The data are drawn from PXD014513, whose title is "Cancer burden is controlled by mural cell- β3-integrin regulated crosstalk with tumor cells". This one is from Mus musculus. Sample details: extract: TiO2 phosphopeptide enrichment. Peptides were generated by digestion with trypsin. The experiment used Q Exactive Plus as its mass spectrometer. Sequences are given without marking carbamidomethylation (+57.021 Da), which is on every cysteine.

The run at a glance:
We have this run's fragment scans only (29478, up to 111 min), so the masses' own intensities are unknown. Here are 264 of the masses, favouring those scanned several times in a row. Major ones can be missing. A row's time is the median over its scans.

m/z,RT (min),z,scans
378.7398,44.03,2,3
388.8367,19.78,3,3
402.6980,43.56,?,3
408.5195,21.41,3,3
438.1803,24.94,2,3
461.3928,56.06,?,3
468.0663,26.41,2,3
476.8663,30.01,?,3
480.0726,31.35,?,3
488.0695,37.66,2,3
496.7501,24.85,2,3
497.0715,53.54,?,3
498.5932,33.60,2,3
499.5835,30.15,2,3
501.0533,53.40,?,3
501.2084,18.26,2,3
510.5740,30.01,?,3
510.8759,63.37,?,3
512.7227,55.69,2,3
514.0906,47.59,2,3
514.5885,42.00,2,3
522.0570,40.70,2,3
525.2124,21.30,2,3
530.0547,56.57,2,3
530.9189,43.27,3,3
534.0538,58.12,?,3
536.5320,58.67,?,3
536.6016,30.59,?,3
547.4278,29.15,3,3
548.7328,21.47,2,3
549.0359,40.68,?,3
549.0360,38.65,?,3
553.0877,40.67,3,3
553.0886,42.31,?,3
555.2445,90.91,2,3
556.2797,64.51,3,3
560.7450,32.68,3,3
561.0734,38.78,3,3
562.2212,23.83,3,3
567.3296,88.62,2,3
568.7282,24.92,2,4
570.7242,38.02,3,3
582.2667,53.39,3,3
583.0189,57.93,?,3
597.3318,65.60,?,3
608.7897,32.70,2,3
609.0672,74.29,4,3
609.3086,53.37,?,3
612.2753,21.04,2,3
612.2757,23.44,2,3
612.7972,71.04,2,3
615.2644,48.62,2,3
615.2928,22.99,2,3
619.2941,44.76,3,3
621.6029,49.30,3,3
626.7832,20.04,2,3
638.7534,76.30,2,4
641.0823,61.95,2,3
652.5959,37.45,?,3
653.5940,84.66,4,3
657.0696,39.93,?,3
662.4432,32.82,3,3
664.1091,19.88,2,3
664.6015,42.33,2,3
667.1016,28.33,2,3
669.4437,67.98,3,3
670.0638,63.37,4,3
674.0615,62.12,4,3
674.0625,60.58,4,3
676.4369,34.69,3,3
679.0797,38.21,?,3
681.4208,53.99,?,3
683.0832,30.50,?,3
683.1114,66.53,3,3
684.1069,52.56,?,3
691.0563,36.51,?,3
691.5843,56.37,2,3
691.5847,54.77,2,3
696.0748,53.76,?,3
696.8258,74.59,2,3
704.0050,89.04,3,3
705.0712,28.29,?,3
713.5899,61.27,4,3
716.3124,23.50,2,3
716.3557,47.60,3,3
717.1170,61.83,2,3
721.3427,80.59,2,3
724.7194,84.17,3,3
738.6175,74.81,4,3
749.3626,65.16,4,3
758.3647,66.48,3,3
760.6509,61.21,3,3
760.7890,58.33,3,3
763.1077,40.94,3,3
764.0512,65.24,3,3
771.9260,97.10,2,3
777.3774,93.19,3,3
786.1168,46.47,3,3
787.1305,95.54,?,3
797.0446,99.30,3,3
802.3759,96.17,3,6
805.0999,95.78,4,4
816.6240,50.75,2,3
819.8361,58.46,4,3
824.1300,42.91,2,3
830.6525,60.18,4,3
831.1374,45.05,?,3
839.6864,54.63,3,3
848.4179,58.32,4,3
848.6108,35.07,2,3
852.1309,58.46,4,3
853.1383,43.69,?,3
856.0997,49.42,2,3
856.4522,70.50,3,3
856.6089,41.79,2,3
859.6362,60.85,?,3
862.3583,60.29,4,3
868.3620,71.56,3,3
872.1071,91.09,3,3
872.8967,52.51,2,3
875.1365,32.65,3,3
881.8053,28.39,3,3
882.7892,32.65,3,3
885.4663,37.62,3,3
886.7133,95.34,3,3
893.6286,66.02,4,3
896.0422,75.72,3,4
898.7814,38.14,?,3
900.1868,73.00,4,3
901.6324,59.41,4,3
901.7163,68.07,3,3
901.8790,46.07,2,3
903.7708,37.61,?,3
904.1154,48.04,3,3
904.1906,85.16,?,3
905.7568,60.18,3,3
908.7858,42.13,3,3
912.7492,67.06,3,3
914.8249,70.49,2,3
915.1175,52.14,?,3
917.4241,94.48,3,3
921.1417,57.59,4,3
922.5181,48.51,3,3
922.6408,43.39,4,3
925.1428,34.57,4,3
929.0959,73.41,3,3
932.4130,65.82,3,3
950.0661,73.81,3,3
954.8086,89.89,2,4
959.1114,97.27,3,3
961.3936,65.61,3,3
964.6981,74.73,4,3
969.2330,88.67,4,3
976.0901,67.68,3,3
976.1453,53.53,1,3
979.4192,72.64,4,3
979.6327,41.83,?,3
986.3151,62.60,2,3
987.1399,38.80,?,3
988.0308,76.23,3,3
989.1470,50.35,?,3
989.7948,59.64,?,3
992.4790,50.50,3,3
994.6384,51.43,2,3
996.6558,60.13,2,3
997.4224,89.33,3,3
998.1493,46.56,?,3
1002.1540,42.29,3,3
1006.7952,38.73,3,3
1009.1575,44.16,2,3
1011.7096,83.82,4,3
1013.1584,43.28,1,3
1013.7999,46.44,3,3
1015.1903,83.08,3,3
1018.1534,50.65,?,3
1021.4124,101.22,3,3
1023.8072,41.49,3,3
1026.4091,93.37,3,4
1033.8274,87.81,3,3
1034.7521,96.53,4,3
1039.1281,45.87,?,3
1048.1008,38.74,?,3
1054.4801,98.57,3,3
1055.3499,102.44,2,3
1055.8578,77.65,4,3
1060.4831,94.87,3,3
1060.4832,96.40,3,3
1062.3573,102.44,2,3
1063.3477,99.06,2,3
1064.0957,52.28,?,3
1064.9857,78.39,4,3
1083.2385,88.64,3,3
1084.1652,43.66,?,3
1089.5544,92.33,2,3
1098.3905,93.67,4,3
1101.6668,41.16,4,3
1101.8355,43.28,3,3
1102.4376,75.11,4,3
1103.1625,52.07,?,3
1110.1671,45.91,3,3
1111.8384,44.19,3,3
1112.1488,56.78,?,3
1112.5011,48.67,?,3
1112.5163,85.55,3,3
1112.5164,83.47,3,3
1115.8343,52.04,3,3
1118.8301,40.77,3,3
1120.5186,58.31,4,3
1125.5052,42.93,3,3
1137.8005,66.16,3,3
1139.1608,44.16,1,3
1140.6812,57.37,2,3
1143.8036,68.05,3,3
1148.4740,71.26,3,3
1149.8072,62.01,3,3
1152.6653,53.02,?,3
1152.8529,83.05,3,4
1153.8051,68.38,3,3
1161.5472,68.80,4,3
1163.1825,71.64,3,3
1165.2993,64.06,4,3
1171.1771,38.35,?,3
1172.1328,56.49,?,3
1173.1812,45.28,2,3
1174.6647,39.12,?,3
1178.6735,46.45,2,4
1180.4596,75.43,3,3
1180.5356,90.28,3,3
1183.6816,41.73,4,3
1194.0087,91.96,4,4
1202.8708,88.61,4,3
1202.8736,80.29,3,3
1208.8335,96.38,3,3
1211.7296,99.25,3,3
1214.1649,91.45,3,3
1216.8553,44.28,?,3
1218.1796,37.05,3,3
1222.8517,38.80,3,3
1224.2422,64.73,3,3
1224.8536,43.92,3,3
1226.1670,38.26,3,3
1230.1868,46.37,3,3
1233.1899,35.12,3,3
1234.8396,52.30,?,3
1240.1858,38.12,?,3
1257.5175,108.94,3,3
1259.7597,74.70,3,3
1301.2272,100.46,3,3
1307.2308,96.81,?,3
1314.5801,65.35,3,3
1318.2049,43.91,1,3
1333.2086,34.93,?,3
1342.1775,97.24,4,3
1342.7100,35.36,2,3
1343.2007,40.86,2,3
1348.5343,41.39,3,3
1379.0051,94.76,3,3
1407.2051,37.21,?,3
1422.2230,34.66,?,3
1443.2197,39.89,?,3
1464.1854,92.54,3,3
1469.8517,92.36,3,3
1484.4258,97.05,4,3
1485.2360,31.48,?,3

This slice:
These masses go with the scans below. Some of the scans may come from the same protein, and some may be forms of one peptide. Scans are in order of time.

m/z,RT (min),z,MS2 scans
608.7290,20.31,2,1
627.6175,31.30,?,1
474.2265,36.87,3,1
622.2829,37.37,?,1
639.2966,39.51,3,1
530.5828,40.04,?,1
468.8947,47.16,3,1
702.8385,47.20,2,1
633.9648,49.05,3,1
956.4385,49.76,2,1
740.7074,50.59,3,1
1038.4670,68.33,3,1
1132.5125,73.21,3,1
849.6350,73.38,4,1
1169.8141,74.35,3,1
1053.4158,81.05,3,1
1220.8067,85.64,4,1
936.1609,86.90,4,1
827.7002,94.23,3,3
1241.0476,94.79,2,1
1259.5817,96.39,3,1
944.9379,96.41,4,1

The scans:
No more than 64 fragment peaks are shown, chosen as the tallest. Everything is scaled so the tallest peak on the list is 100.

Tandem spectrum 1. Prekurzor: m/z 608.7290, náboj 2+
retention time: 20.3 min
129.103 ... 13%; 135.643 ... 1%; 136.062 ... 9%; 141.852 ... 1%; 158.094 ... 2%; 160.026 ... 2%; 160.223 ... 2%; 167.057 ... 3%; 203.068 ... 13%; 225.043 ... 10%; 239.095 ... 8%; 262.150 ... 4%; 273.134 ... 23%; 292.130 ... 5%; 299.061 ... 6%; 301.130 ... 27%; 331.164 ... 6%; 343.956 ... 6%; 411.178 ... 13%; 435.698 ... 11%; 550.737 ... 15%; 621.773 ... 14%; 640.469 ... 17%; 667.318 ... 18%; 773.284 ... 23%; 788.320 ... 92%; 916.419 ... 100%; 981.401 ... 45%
Matched peaks: [(203.068, "y2-H3PO4"), (273.134, "a2"), (292.130, "internal YQ"), (301.130, "b2"), (331.164, "y3-H3PO4"), (411.178, "b3-H2O"), (788.320, "b6"), (916.419, "b7"), (981.401, "y8-H3PO4")]
Best candidate: HYQTEEKS[Phospho]D
Match confidence: high

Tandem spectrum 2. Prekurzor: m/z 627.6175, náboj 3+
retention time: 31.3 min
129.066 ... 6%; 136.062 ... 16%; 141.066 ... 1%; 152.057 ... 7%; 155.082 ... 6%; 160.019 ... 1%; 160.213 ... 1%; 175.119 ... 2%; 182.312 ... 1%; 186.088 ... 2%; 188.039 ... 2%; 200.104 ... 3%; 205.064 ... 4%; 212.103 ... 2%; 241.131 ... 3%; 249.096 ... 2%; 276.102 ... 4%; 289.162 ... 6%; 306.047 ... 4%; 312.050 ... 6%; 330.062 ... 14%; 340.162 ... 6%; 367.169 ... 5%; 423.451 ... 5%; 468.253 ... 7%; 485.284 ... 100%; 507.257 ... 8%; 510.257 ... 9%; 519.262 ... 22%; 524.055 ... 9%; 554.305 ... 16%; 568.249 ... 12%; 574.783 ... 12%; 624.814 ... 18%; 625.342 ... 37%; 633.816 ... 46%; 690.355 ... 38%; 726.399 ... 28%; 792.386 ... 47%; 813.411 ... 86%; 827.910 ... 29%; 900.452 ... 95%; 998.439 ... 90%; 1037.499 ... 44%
Matched peaks: [(129.066, "b2"), (175.119, "y1"), (186.088, "internal GAG"), (200.104, "b3"), (205.064, "internal GM[Oxidation]"), (276.102, "internal AGM[Oxidation]"), (289.162, "y2"), (340.162, "b5-CH4SO"), (468.253, "y4-NH3"), (485.284, "y4"), (519.262, "y10-H3PO4^2+"), (554.305, "y5-H3PO4"), (568.249, "y10^2+"), (625.342, "y6-H3PO4"), (633.816, "y12-H3PO4^2+"), (690.355, "y13-H3PO4^2+"), (792.386, "y15-H3PO4^2+"), (827.910, "y16-H3PO4^2+"), (900.452, "y9-H3PO4"), (998.439, "y9")]
Best candidate: AGAGM[Oxidation]ITQHSSTAS[Phospho]PVNR
Match confidence: very high

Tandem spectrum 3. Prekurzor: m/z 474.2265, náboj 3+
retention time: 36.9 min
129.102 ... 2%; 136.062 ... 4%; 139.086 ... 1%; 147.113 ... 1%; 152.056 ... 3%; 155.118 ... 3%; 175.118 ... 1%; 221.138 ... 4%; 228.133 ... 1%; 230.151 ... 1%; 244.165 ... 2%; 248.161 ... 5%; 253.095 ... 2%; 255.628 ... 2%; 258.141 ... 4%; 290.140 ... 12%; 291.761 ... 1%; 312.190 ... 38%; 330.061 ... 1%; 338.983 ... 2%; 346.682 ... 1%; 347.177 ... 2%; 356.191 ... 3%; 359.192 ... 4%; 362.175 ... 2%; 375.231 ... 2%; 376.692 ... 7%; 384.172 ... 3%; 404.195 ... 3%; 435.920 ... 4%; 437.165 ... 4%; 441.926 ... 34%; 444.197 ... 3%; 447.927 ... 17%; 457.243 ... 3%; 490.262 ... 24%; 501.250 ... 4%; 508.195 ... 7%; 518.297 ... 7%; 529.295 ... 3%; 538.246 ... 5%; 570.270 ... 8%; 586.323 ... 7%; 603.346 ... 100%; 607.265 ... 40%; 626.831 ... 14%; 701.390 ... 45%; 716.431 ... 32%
Matched peaks: [(129.102, "y1-H2O"), (147.113, "y1"), (228.133, "internal LN"), (230.151, "y2-H2O"), (248.161, "y2"), (356.191, "internal LNQ"), (359.192, "y3-NH3"), (384.172, "internal HM[Oxidation]V"), (457.243, "internal LNQT"), (490.262, "y4"), (508.195, "b5-H3PO4"), (538.246, "internal PGHM[Oxidation]V"), (586.323, "y5-NH3"), (603.346, "y5"), (607.265, "b6-H3PO4"), (716.431, "y6")]
Best candidate: S[Phospho]PGHM[Oxidation]VILNQTK
Match confidence: very high

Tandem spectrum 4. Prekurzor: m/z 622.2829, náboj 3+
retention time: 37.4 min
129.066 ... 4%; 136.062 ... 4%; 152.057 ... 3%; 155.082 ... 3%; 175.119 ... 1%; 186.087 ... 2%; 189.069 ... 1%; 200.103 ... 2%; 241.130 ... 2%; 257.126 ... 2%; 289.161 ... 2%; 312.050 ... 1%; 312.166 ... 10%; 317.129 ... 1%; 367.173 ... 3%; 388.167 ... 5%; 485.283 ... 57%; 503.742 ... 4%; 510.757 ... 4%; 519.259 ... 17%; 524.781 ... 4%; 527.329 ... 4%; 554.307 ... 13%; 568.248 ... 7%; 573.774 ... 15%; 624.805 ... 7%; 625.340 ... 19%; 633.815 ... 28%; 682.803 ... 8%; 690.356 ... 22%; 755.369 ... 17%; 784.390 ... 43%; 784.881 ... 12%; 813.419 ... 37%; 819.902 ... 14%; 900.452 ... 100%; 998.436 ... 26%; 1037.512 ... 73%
Against scan 2, the neutral mass is about 16.00 Da lighter. The peaks in common include that scan's b2, b3, y1, y2, y4, y9 and y10^2+.
Matched peaks: [(129.066, "b2"), (175.119, "y1"), (186.087, "internal GAG"), (189.069, "internal GM"), (200.103, "b3"), (257.126, "b4"), (289.161, "y2"), (317.129, "internal GAGM"), (367.173, "internal TQH"), (388.167, "b5"), (485.283, "y4"), (519.259, "y10-H3PO4^2+"), (554.307, "y5-H3PO4"), (568.248, "y10^2+"), (625.340, "y6-H3PO4"), (633.815, "y12-H3PO4^2+"), (682.803, "y12^2+"), (690.356, "y13-H3PO4^2+"), (784.390, "y15-H3PO4^2+"), (813.419, "y8-H3PO4"), (819.902, "y16-H3PO4^2+"), (900.452, "y9-H3PO4"), (998.436, "y9"), (1037.512, "y10-H3PO4")]
Best candidate: AGAGMITQHSSTAS[Phospho]PVNR
Match confidence: very high

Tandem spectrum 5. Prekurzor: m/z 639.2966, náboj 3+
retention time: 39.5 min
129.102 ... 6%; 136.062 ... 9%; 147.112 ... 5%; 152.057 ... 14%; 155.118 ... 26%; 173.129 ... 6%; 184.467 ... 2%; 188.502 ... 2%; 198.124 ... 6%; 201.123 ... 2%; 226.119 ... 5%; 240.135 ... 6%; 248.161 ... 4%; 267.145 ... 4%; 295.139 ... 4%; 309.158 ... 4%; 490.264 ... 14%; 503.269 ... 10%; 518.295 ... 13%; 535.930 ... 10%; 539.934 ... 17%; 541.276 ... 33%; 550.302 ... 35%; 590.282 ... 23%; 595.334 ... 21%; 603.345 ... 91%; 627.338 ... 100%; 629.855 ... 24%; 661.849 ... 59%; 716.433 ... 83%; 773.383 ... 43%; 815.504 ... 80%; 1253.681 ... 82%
Relative to scan 3, this peptide measures about 495.21 Da heavier. Recurring here: scan 3's y1, y2, y4, y5 and y6.
Matched peaks: [(129.102, "y1-H2O"), (147.112, "y1"), (173.129, "a2"), (201.123, "b2"), (248.161, "y2"), (490.264, "y4"), (550.302, "y9^2+"), (603.345, "y5"), (627.338, "y11^2+"), (661.849, "y12-H3PO4^2+"), (716.433, "y6"), (815.504, "y7"), (1253.681, "y11")]
Best candidate: ISS[Phospho]KS[Phospho]PGHM[Oxidation]VILNQTK
Match confidence: moderate
Next best: IS[Phospho]SKS[Phospho]PGHM[Oxidation]VILNQTK - very low

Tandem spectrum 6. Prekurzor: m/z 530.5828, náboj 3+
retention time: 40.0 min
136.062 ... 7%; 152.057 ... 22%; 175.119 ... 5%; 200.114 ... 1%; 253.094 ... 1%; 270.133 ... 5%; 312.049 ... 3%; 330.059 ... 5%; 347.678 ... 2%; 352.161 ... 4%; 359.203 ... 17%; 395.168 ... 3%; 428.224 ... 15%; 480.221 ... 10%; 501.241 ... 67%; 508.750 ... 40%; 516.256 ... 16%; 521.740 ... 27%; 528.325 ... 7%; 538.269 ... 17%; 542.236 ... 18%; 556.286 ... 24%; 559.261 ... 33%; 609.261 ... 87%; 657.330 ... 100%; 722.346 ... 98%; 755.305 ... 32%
Matched peaks: [(175.119, "y1"), (253.094, "internal DH"), (352.161, "b3"), (359.203, "y3"), (395.168, "internal HGAE"), (428.224, "y4-H3PO4"), (480.221, "b5"), (556.286, "y5-H3PO4"), (609.261, "b6"), (657.330, "y6-H3PO4"), (722.346, "b7"), (755.305, "y6")]
Best candidate: VDHGAEIITQS[Phospho]PSR
Match confidence: very high

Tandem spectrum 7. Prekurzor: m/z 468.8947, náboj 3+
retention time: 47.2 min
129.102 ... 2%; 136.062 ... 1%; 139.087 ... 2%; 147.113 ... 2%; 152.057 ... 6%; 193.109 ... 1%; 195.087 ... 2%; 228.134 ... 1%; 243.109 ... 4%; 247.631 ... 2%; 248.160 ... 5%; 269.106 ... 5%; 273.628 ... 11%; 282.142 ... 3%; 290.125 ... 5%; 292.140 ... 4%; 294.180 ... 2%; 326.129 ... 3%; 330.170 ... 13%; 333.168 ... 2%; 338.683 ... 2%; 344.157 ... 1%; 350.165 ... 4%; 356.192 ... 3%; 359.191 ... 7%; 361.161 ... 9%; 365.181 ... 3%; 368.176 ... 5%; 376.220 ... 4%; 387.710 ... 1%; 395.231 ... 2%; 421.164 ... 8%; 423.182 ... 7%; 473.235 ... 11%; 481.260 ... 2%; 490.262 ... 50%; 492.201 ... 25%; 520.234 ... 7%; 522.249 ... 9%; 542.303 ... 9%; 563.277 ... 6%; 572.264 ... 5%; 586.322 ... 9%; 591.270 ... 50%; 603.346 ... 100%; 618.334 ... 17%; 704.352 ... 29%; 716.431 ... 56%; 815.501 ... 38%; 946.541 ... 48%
Against scan 3, this peptide measures about 16.00 Da lighter. Recurring here: that scan's y1, y2, y4, y5 and y6.
Matched peaks: [(129.102, "y1-H2O"), (147.113, "y1"), (195.087, "internal GH"), (228.134, "internal LN"), (243.109, "internal NQ"), (248.160, "y2"), (269.106, "internal HM"), (292.140, "internal PGH"), (326.129, "internal GHM"), (344.157, "internal NQT"), (356.192, "internal LNQ"), (359.191, "y3-NH3"), (361.161, "b4-H3PO4"), (368.176, "internal HMV"), (376.220, "y3"), (423.182, "internal PGHM"), (473.235, "y4-NH3"), (481.260, "internal HMVI"), (490.262, "y4"), (492.201, "b5-H3PO4"), (522.249, "internal PGHMV"), (542.303, "y9^2+"), (586.322, "y5-NH3"), (591.270, "b6-H3PO4"), (603.346, "y5"), (704.352, "b7-H3PO4"), (716.431, "y6"), (815.501, "y7"), (946.541, "y8")]
Best candidate: S[Phospho]PGHMVILNQTK
Match confidence: very high

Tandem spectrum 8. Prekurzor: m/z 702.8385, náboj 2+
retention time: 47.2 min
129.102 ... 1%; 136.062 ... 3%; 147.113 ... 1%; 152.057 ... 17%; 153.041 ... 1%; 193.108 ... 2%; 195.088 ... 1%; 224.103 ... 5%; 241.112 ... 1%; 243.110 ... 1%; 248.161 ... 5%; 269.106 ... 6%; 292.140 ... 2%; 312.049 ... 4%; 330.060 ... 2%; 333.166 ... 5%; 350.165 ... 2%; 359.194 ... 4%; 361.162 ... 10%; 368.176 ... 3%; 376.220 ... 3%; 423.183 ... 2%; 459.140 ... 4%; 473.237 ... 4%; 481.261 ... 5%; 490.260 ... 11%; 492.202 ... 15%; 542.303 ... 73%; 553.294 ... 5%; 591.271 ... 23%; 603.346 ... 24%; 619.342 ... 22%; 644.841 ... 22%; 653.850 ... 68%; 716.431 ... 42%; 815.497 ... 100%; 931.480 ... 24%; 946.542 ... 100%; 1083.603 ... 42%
The same neutral mass as scan 7, at another charge and at about the same time. Recurring here: that scan's y2, y3, y4, y5, y6, y7, y8 and y9^2+.
Matched peaks: [(129.102, "y1-H2O"), (147.113, "y1"), (195.088, "internal GH"), (224.103, "b3-H3PO4"), (241.112, "internal HM-CO"), (243.110, "internal NQ"), (248.161, "y2"), (269.106, "internal HM"), (292.140, "internal PGH"), (359.194, "y3-NH3"), (361.162, "b4-H3PO4"), (368.176, "internal HMV"), (376.220, "y3"), (423.183, "internal PGHM"), (459.140, "b4"), (473.237, "y4-NH3"), (481.261, "internal HMVI"), (490.260, "y4"), (492.202, "b5-H3PO4"), (542.303, "y9^2+"), (591.271, "b6-H3PO4"), (603.346, "y5"), (619.342, "y11^2+"), (653.850, "precursor-H3PO4^2+"), (716.431, "y6"), (815.497, "y7"), (931.480, "b9-H3PO4"), (946.542, "y8"), (1083.603, "y9")]
Best candidate: S[Phospho]PGHMVILNQTK
Match confidence: very high

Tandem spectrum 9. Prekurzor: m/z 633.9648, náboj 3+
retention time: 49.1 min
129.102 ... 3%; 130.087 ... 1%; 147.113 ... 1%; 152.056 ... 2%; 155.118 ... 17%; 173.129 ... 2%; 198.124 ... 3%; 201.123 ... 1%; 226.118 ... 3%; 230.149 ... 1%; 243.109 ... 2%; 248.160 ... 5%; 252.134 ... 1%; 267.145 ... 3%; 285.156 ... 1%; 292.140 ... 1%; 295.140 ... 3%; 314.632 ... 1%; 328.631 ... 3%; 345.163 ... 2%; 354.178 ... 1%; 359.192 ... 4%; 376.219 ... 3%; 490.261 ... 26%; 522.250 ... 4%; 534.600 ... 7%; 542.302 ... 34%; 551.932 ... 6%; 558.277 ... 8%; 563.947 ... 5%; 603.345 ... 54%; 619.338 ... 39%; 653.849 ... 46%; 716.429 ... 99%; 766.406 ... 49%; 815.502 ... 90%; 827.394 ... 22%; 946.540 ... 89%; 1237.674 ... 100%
Relative to scan 8, this peptide measures about 495.21 Da heavier. Recurring here: that scan's y3, y4, y5, y6, y7, y8, y9^2+ and y11^2+.
Matched peaks: [(129.102, "y1-H2O"), (130.087, "y1-NH3"), (147.113, "y1"), (173.129, "a2"), (201.123, "b2"), (230.149, "y2-H2O"), (243.109, "internal NQ"), (248.160, "y2"), (292.140, "internal PGH"), (359.192, "y3-NH3"), (376.219, "y3"), (490.261, "y4"), (522.250, "internal PGHMV"), (542.302, "y9^2+"), (603.345, "y5"), (619.338, "y11^2+"), (653.849, "y12-H3PO4^2+"), (716.429, "y6"), (815.502, "y7"), (946.540, "y8"), (1237.674, "y11")]
Best candidate: ISS[Phospho]KS[Phospho]PGHMVILNQTK
Match confidence: moderate
Next best: IS[Phospho]SKS[Phospho]PGHMVILNQTK - very low

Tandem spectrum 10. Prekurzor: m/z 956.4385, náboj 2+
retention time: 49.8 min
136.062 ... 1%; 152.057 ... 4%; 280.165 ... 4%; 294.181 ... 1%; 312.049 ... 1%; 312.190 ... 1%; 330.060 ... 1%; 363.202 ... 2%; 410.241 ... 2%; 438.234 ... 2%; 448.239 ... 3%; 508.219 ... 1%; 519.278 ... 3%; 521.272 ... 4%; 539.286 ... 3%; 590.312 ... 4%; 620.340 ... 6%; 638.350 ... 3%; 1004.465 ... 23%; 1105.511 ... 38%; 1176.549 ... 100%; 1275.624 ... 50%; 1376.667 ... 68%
Matched peaks: [(294.181, "internal PLT-H2O"), (312.190, "internal PLT"), (438.234, "b5-H3PO4"), (448.239, "y4"), (519.278, "y5"), (539.286, "b6-H3PO4"), (590.312, "y6"), (638.350, "b7-H3PO4"), (1004.465, "y10"), (1105.511, "y11"), (1176.549, "y12"), (1275.624, "y13"), (1376.667, "y14")]
Best candidate: TGS[Phospho]PLTVATGNDQAATEAK
Match confidence: moderate
Next best: T[Phospho]GSPLTVATGNDQAATEAK - very low

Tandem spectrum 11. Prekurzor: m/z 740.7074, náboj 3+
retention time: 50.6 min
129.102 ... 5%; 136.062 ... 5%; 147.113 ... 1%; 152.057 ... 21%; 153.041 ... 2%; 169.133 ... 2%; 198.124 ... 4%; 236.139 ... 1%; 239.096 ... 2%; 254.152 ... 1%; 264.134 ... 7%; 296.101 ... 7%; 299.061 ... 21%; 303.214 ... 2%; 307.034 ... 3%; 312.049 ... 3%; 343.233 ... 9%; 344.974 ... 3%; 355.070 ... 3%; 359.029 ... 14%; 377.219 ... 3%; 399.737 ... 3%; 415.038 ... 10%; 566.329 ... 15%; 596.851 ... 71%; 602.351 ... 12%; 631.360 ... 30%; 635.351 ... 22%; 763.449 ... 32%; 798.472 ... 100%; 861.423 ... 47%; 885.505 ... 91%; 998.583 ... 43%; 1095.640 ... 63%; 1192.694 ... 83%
Matched peaks: [(129.102, "y1-H2O"), (147.113, "y1"), (198.124, "b2-H3PO4"), (254.152, "internal GPV"), (296.101, "b2"), (343.233, "y3"), (399.737, "y8^2+"), (566.329, "internal PSGPVK"), (596.851, "y12^2+"), (602.351, "y6"), (631.360, "y13-H3PO4^2+"), (635.351, "b7-H3PO4"), (763.449, "b8-H3PO4"), (798.472, "y8"), (861.423, "b8"), (885.505, "y9"), (998.583, "y10"), (1095.640, "y11"), (1192.694, "y12")]
Best candidate: KS[Phospho]PSGPVKS[Phospho]PPLSPVGTTPVK
Match confidence: high

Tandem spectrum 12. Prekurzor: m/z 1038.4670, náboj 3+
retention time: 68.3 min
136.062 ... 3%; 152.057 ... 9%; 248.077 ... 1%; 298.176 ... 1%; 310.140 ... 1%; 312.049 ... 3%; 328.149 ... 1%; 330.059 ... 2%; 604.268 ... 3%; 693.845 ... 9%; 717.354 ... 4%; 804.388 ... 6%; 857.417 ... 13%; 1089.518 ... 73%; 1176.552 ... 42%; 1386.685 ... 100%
Matched peaks: [(298.176, "internal PLS"), (310.140, "internal PTE-H2O"), (328.149, "internal PTE"), (604.268, "y5"), (693.845, "y13^2+"), (717.354, "y6"), (804.388, "y7"), (857.417, "y16^2+"), (1089.518, "y10"), (1176.552, "y11"), (1386.685, "y13")]
Best candidate: S[Phospho]NSVDTGPSSSLSTPTEPLSPTSSLGEERN
Match confidence: very low
Next best: SNSVDTGPSSSLST[Phospho]PTEPLSPTSSLGEERN - very low; SNS[Phospho]VDTGPSSSLSTPTEPLSPTSSLGEERN - very low; SNSVDTGPSSSLS[Phospho]TPTEPLSPTSSLGEERN - very low

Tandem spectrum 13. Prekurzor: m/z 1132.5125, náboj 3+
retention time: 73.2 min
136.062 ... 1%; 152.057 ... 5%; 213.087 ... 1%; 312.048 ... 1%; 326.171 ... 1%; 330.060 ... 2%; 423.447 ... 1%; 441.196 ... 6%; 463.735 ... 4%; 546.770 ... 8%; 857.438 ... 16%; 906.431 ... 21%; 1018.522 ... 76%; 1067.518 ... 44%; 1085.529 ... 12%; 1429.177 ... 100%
Matched peaks: [(213.087, "b2"), (326.171, "b3"), (441.196, "b4"), (463.735, "y8^2+"), (546.770, "y10-H3PO4^2+"), (906.431, "y17^2+"), (1018.522, "y21-H3PO4^2+"), (1067.518, "y21^2+"), (1429.177, "y28-H3PO4^2+")]
Best candidate: DPLDPSECGYQPPGAPPGLGSIPS[Phospho]PSCGPRPR
Match confidence: low

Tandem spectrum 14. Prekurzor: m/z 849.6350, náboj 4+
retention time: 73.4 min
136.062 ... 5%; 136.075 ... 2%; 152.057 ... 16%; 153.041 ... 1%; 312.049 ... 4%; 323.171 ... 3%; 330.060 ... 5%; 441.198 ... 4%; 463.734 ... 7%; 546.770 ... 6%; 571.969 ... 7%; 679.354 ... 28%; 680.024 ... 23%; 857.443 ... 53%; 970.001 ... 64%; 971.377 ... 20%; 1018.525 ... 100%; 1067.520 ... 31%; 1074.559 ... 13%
Matched peaks: [(136.075, "imm. Y"), (323.171, "internal QPP"), (441.198, "b4"), (463.734, "y8^2+"), (546.770, "y10-H3PO4^2+"), (857.443, "y17-H3PO4^2+"), (970.001, "y20-H3PO4^2+"), (971.377, "b9"), (1018.525, "y21-H3PO4^2+"), (1067.520, "y21^2+")]
Best candidate: DPLDPSECGYQPPGAPPGLGSIPS[Phospho]PSCGPRPR
Match confidence: low

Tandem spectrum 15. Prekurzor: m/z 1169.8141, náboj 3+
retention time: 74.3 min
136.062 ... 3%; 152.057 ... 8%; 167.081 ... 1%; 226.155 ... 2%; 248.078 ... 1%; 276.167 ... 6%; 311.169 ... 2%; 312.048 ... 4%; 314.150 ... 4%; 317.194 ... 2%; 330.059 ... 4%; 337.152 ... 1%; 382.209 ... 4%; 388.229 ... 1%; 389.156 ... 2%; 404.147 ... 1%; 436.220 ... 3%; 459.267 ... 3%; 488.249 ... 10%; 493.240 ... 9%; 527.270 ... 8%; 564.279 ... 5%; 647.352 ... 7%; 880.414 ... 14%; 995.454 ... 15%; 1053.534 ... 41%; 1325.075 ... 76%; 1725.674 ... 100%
Matched peaks: [(317.194, "y3"), (337.152, "b4"), (388.229, "y4"), (436.220, "b5"), (459.267, "y5"), (493.240, "b6"), (564.279, "b7"), (880.414, "y8"), (995.454, "y9")]
Best candidate: [Gln->pyro-Glu]-QAPGVGAVGGAS[Phospho]PEREEVGAGYNS[Phospho]EDEYEAAAAR
Match confidence: low
Next best: [Gln->pyro-Glu]-QAPGVGAVGGAS[Phospho]PEREEVGAGY[Phospho]NSEDEYEAAAAR - very low; [Gln->pyro-Glu]-QAPGVGAVGGASPEREEVGAGY[Phospho]NS[Phospho]EDEYEAAAAR - very low

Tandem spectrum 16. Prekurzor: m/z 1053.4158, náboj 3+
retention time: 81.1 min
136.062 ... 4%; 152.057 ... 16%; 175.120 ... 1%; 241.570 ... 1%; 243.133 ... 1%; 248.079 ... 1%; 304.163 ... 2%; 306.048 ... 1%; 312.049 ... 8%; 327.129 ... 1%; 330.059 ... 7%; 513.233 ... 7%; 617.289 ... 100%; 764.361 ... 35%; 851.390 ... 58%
Matched peaks: [(175.120, "y1"), (304.163, "y2"), (327.129, "b3-H2O"), (513.233, "b5-H3PO4"), (617.289, "y5"), (764.361, "y6"), (851.390, "y7")]
Best candidate: ESQS[Phospho]VLIADGDGSEVS[Phospho]DEEEASFPSEER
Match confidence: very low
Next best: ESQS[Phospho]VLIADGDGS[Phospho]EVSDEEEASFPSEER - very low; ES[Phospho]QSVLIADGDGSEVS[Phospho]DEEEASFPSEER - very low; ESQSVLIADGDGS[Phospho]EVS[Phospho]DEEEASFPSEER - very low

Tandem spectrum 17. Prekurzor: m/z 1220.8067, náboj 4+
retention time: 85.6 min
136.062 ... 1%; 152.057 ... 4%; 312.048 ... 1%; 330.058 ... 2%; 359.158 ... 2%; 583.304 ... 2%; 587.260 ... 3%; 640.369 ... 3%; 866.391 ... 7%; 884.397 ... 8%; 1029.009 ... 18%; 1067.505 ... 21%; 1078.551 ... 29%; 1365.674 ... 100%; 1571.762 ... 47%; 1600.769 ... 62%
Matched peaks: -
Best candidate: unidentified

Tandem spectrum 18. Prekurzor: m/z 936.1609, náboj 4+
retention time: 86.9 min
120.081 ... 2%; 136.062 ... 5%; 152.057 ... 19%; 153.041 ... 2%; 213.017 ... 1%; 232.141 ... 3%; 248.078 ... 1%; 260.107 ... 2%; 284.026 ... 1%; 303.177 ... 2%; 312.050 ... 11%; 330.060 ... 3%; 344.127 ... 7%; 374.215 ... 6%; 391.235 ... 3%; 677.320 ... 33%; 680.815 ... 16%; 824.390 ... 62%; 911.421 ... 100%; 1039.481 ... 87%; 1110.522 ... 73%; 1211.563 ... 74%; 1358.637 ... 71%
Matched peaks: [(120.081, "imm. F"), (232.141, "y2"), (260.107, "internal MQ"), (303.177, "y3"), (344.127, "internal PMD"), (374.215, "y4"), (677.320, "y7"), (824.390, "y8"), (911.421, "y9"), (1039.481, "y10"), (1110.522, "y11"), (1211.563, "y12"), (1358.637, "y13")]
Best candidate: STST[Phospho]PNVHMVSTTAPMDSSLMQFTAQSFSTDAAGR
Match confidence: very low
Next best: S[Phospho]TSTPNVHMVSTTAPMDSSLMQFTAQSFSTDAAGR - very low; STS[Phospho]TPNVHMVSTTAPMDSSLMQFTAQSFSTDAAGR - very low; STSTPNVHMVS[Phospho]TTAPMDSSLMQFTAQSFSTDAAGR - very low

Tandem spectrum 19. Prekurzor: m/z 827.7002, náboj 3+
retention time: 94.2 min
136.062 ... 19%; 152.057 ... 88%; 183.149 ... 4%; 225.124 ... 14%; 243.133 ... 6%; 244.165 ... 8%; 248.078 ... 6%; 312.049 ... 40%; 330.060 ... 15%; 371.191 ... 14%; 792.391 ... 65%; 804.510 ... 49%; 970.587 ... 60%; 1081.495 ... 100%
Matched peaks: [(225.124, "b2-H2O"), (243.133, "b2"), (244.165, "y2"), (371.191, "b3"), (792.391, "y8"), (1081.495, "y11-H3PO4")]
Best candidate: [Acetyl]-SLQYGAEETPLAGS[Phospho]YGAADSFPK
Match confidence: low

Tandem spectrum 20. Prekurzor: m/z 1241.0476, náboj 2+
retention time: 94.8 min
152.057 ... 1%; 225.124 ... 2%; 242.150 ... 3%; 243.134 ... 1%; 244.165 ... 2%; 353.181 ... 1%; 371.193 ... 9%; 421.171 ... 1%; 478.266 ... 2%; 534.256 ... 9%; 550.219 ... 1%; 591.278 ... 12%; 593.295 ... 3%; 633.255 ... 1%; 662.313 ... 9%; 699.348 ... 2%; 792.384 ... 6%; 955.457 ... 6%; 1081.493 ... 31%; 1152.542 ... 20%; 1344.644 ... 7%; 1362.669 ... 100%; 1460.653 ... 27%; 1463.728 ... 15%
Matched peaks: [(225.124, "b2-H2O"), (242.150, "internal LQ"), (243.134, "b2"), (244.165, "y2"), (353.181, "b3-H2O"), (371.193, "b3"), (421.171, "internal YGAE"), (478.266, "y4"), (534.256, "b4"), (591.278, "b5"), (593.295, "y5"), (662.313, "b6"), (792.384, "y8"), (955.457, "y9"), (1081.493, "y11-H3PO4"), (1152.542, "y12-H3PO4"), (1362.669, "y14-H3PO4"), (1460.653, "y14"), (1463.728, "y15-H3PO4")]
Best candidate: [Acetyl]-SLQYGAEETPLAGS[Phospho]YGAADSFPK
Match confidence: very high

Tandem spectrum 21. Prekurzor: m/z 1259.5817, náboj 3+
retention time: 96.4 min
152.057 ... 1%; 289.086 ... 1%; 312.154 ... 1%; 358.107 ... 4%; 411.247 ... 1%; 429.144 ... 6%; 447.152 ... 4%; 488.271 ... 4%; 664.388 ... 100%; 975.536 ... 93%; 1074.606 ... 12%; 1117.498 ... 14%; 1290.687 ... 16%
Matched peaks: [(289.086, "b2"), (312.154, "internal DVP"), (358.107, "b3-H2O"), (411.247, "y3"), (429.144, "b4-H2O"), (447.152, "b4"), (488.271, "y9^2+"), (664.388, "y6"), (975.536, "y9"), (1074.606, "y10"), (1290.687, "y12")]
Best candidate: [Acetyl]-MDSASQDINLNS[Phospho]PNKGVLSDFMTDVPVDPGVVHR
Match confidence: low
Next best: [Acetyl]-MDSASQDINLNSPNKGVLS[Phospho]DFMTDVPVDPGVVHR - very low

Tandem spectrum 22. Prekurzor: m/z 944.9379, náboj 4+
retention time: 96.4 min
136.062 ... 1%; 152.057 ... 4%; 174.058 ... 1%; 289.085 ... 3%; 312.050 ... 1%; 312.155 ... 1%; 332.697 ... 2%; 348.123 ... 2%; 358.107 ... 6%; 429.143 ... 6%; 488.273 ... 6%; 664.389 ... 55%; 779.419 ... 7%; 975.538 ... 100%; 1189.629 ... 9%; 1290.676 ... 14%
Matched peaks: [(174.058, "b1"), (289.085, "b2"), (312.155, "internal DVP"), (332.697, "y6^2+"), (348.123, "internal MTD"), (358.107, "b3-H3PO4"), (429.143, "b4-H3PO4"), (488.273, "y9^2+"), (664.389, "y6"), (779.419, "y7"), (975.538, "y9"), (1189.629, "y11"), (1290.676, "y12")]
Best candidate: [Acetyl]-MDS[Phospho]ASQDINLNSPNKGVLSDFMTDVPVDPGVVHR
Match confidence: low
Next best: [Acetyl]-MDSASQDINLNS[Phospho]PNKGVLSDFMTDVPVDPGVVHR - very low; [Acetyl]-MDSASQDINLNSPNKGVLS[Phospho]DFMTDVPVDPGVVHR - very low

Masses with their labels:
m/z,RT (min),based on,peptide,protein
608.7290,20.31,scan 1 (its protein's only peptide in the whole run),HYQTEEKS[Phospho]D,Gtf2f2 (rests on one peptide)
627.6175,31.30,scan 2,AGAGM[Oxidation]ITQHSSTAS[Phospho]PVNR,Sltm
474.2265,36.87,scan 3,S[Phospho]PGHM[Oxidation]VILNQTK,Sltm
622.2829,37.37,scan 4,AGAGMITQHSSTAS[Phospho]PVNR,Sltm
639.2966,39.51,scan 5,ISS[Phospho]KS[Phospho]PGHM[Oxidation]VILNQTK (site uncertain),Sltm
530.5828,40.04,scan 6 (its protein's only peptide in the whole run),VDHGAEIITQS[Phospho]PSR,Map2 (rests on one peptide)
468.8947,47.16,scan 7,S[Phospho]PGHMVILNQTK,Sltm
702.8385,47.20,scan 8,S[Phospho]PGHMVILNQTK,Sltm
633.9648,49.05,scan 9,ISS[Phospho]KS[Phospho]PGHMVILNQTK (site uncertain),Sltm
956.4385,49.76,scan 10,TGS[Phospho]PLTVATGNDQAATEAK (site uncertain),Sgip1
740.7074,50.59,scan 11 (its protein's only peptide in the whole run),KS[Phospho]PSGPVKS[Phospho]PPLSPVGTTPVK,Ashwin (Q922M7) (rests on one peptide)
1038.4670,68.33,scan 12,S[Phospho]NSVDTGPSSSLSTPTEPLSPTSSLGEERN (only a guess),"Gys1, if the peptide is right"
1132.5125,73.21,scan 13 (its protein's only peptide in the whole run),DPLDPSECGYQPPGAPPGLGSIPS[Phospho]PSCGPRPR (uncertain),"Rpp25l, if the peptide is right (rests on one peptide)"
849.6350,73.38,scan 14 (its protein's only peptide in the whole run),DPLDPSECGYQPPGAPPGLGSIPS[Phospho]PSCGPRPR (uncertain),"Rpp25l, if the peptide is right (rests on one peptide)"
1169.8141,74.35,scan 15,[Gln->pyro-Glu]-QAPGVGAVGGAS[Phospho]PEREEVGAGYNS[Phospho]EDEYEAAAAR (site uncertain),Otud5
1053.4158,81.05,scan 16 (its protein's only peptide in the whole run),ESQS[Phospho]VLIADGDGSEVS[Phospho]DEEEASFPSEER (only a guess),"Gak, if the peptide is right (rests on one peptide)"
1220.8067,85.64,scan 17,unassigned,-
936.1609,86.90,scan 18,STST[Phospho]PNVHMVSTTAPMDSSLMQFTAQSFSTDAAGR (only a guess),"Araf, if the peptide is right"
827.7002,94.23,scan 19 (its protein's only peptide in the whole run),[Acetyl]-SLQYGAEETPLAGS[Phospho]YGAADSFPK (uncertain),"Rragc, if the peptide is right (rests on one peptide)"
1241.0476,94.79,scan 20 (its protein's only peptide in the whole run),[Acetyl]-SLQYGAEETPLAGS[Phospho]YGAADSFPK,Rragc (rests on one peptide)
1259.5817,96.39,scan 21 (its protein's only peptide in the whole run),[Acetyl]-MDSASQDINLNS[Phospho]PNKGVLSDFMTDVPVDPGVVHR (only a guess),"Tpd52l2, if the peptide is right (rests on one peptide)"
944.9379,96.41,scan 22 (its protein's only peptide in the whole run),[Acetyl]-MDS[Phospho]ASQDINLNSPNKGVLSDFMTDVPVDPGVVHR (site uncertain),Tpd52l2 (rests on one peptide)

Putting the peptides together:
- Scans 2, 3, 4, 5, 7, 8 and 9: 3 peptides of SAFB-like transcription modulator (Sltm, Q8CH25). These scans cover residues 548-563 and 986-1003 of its 1031 residues.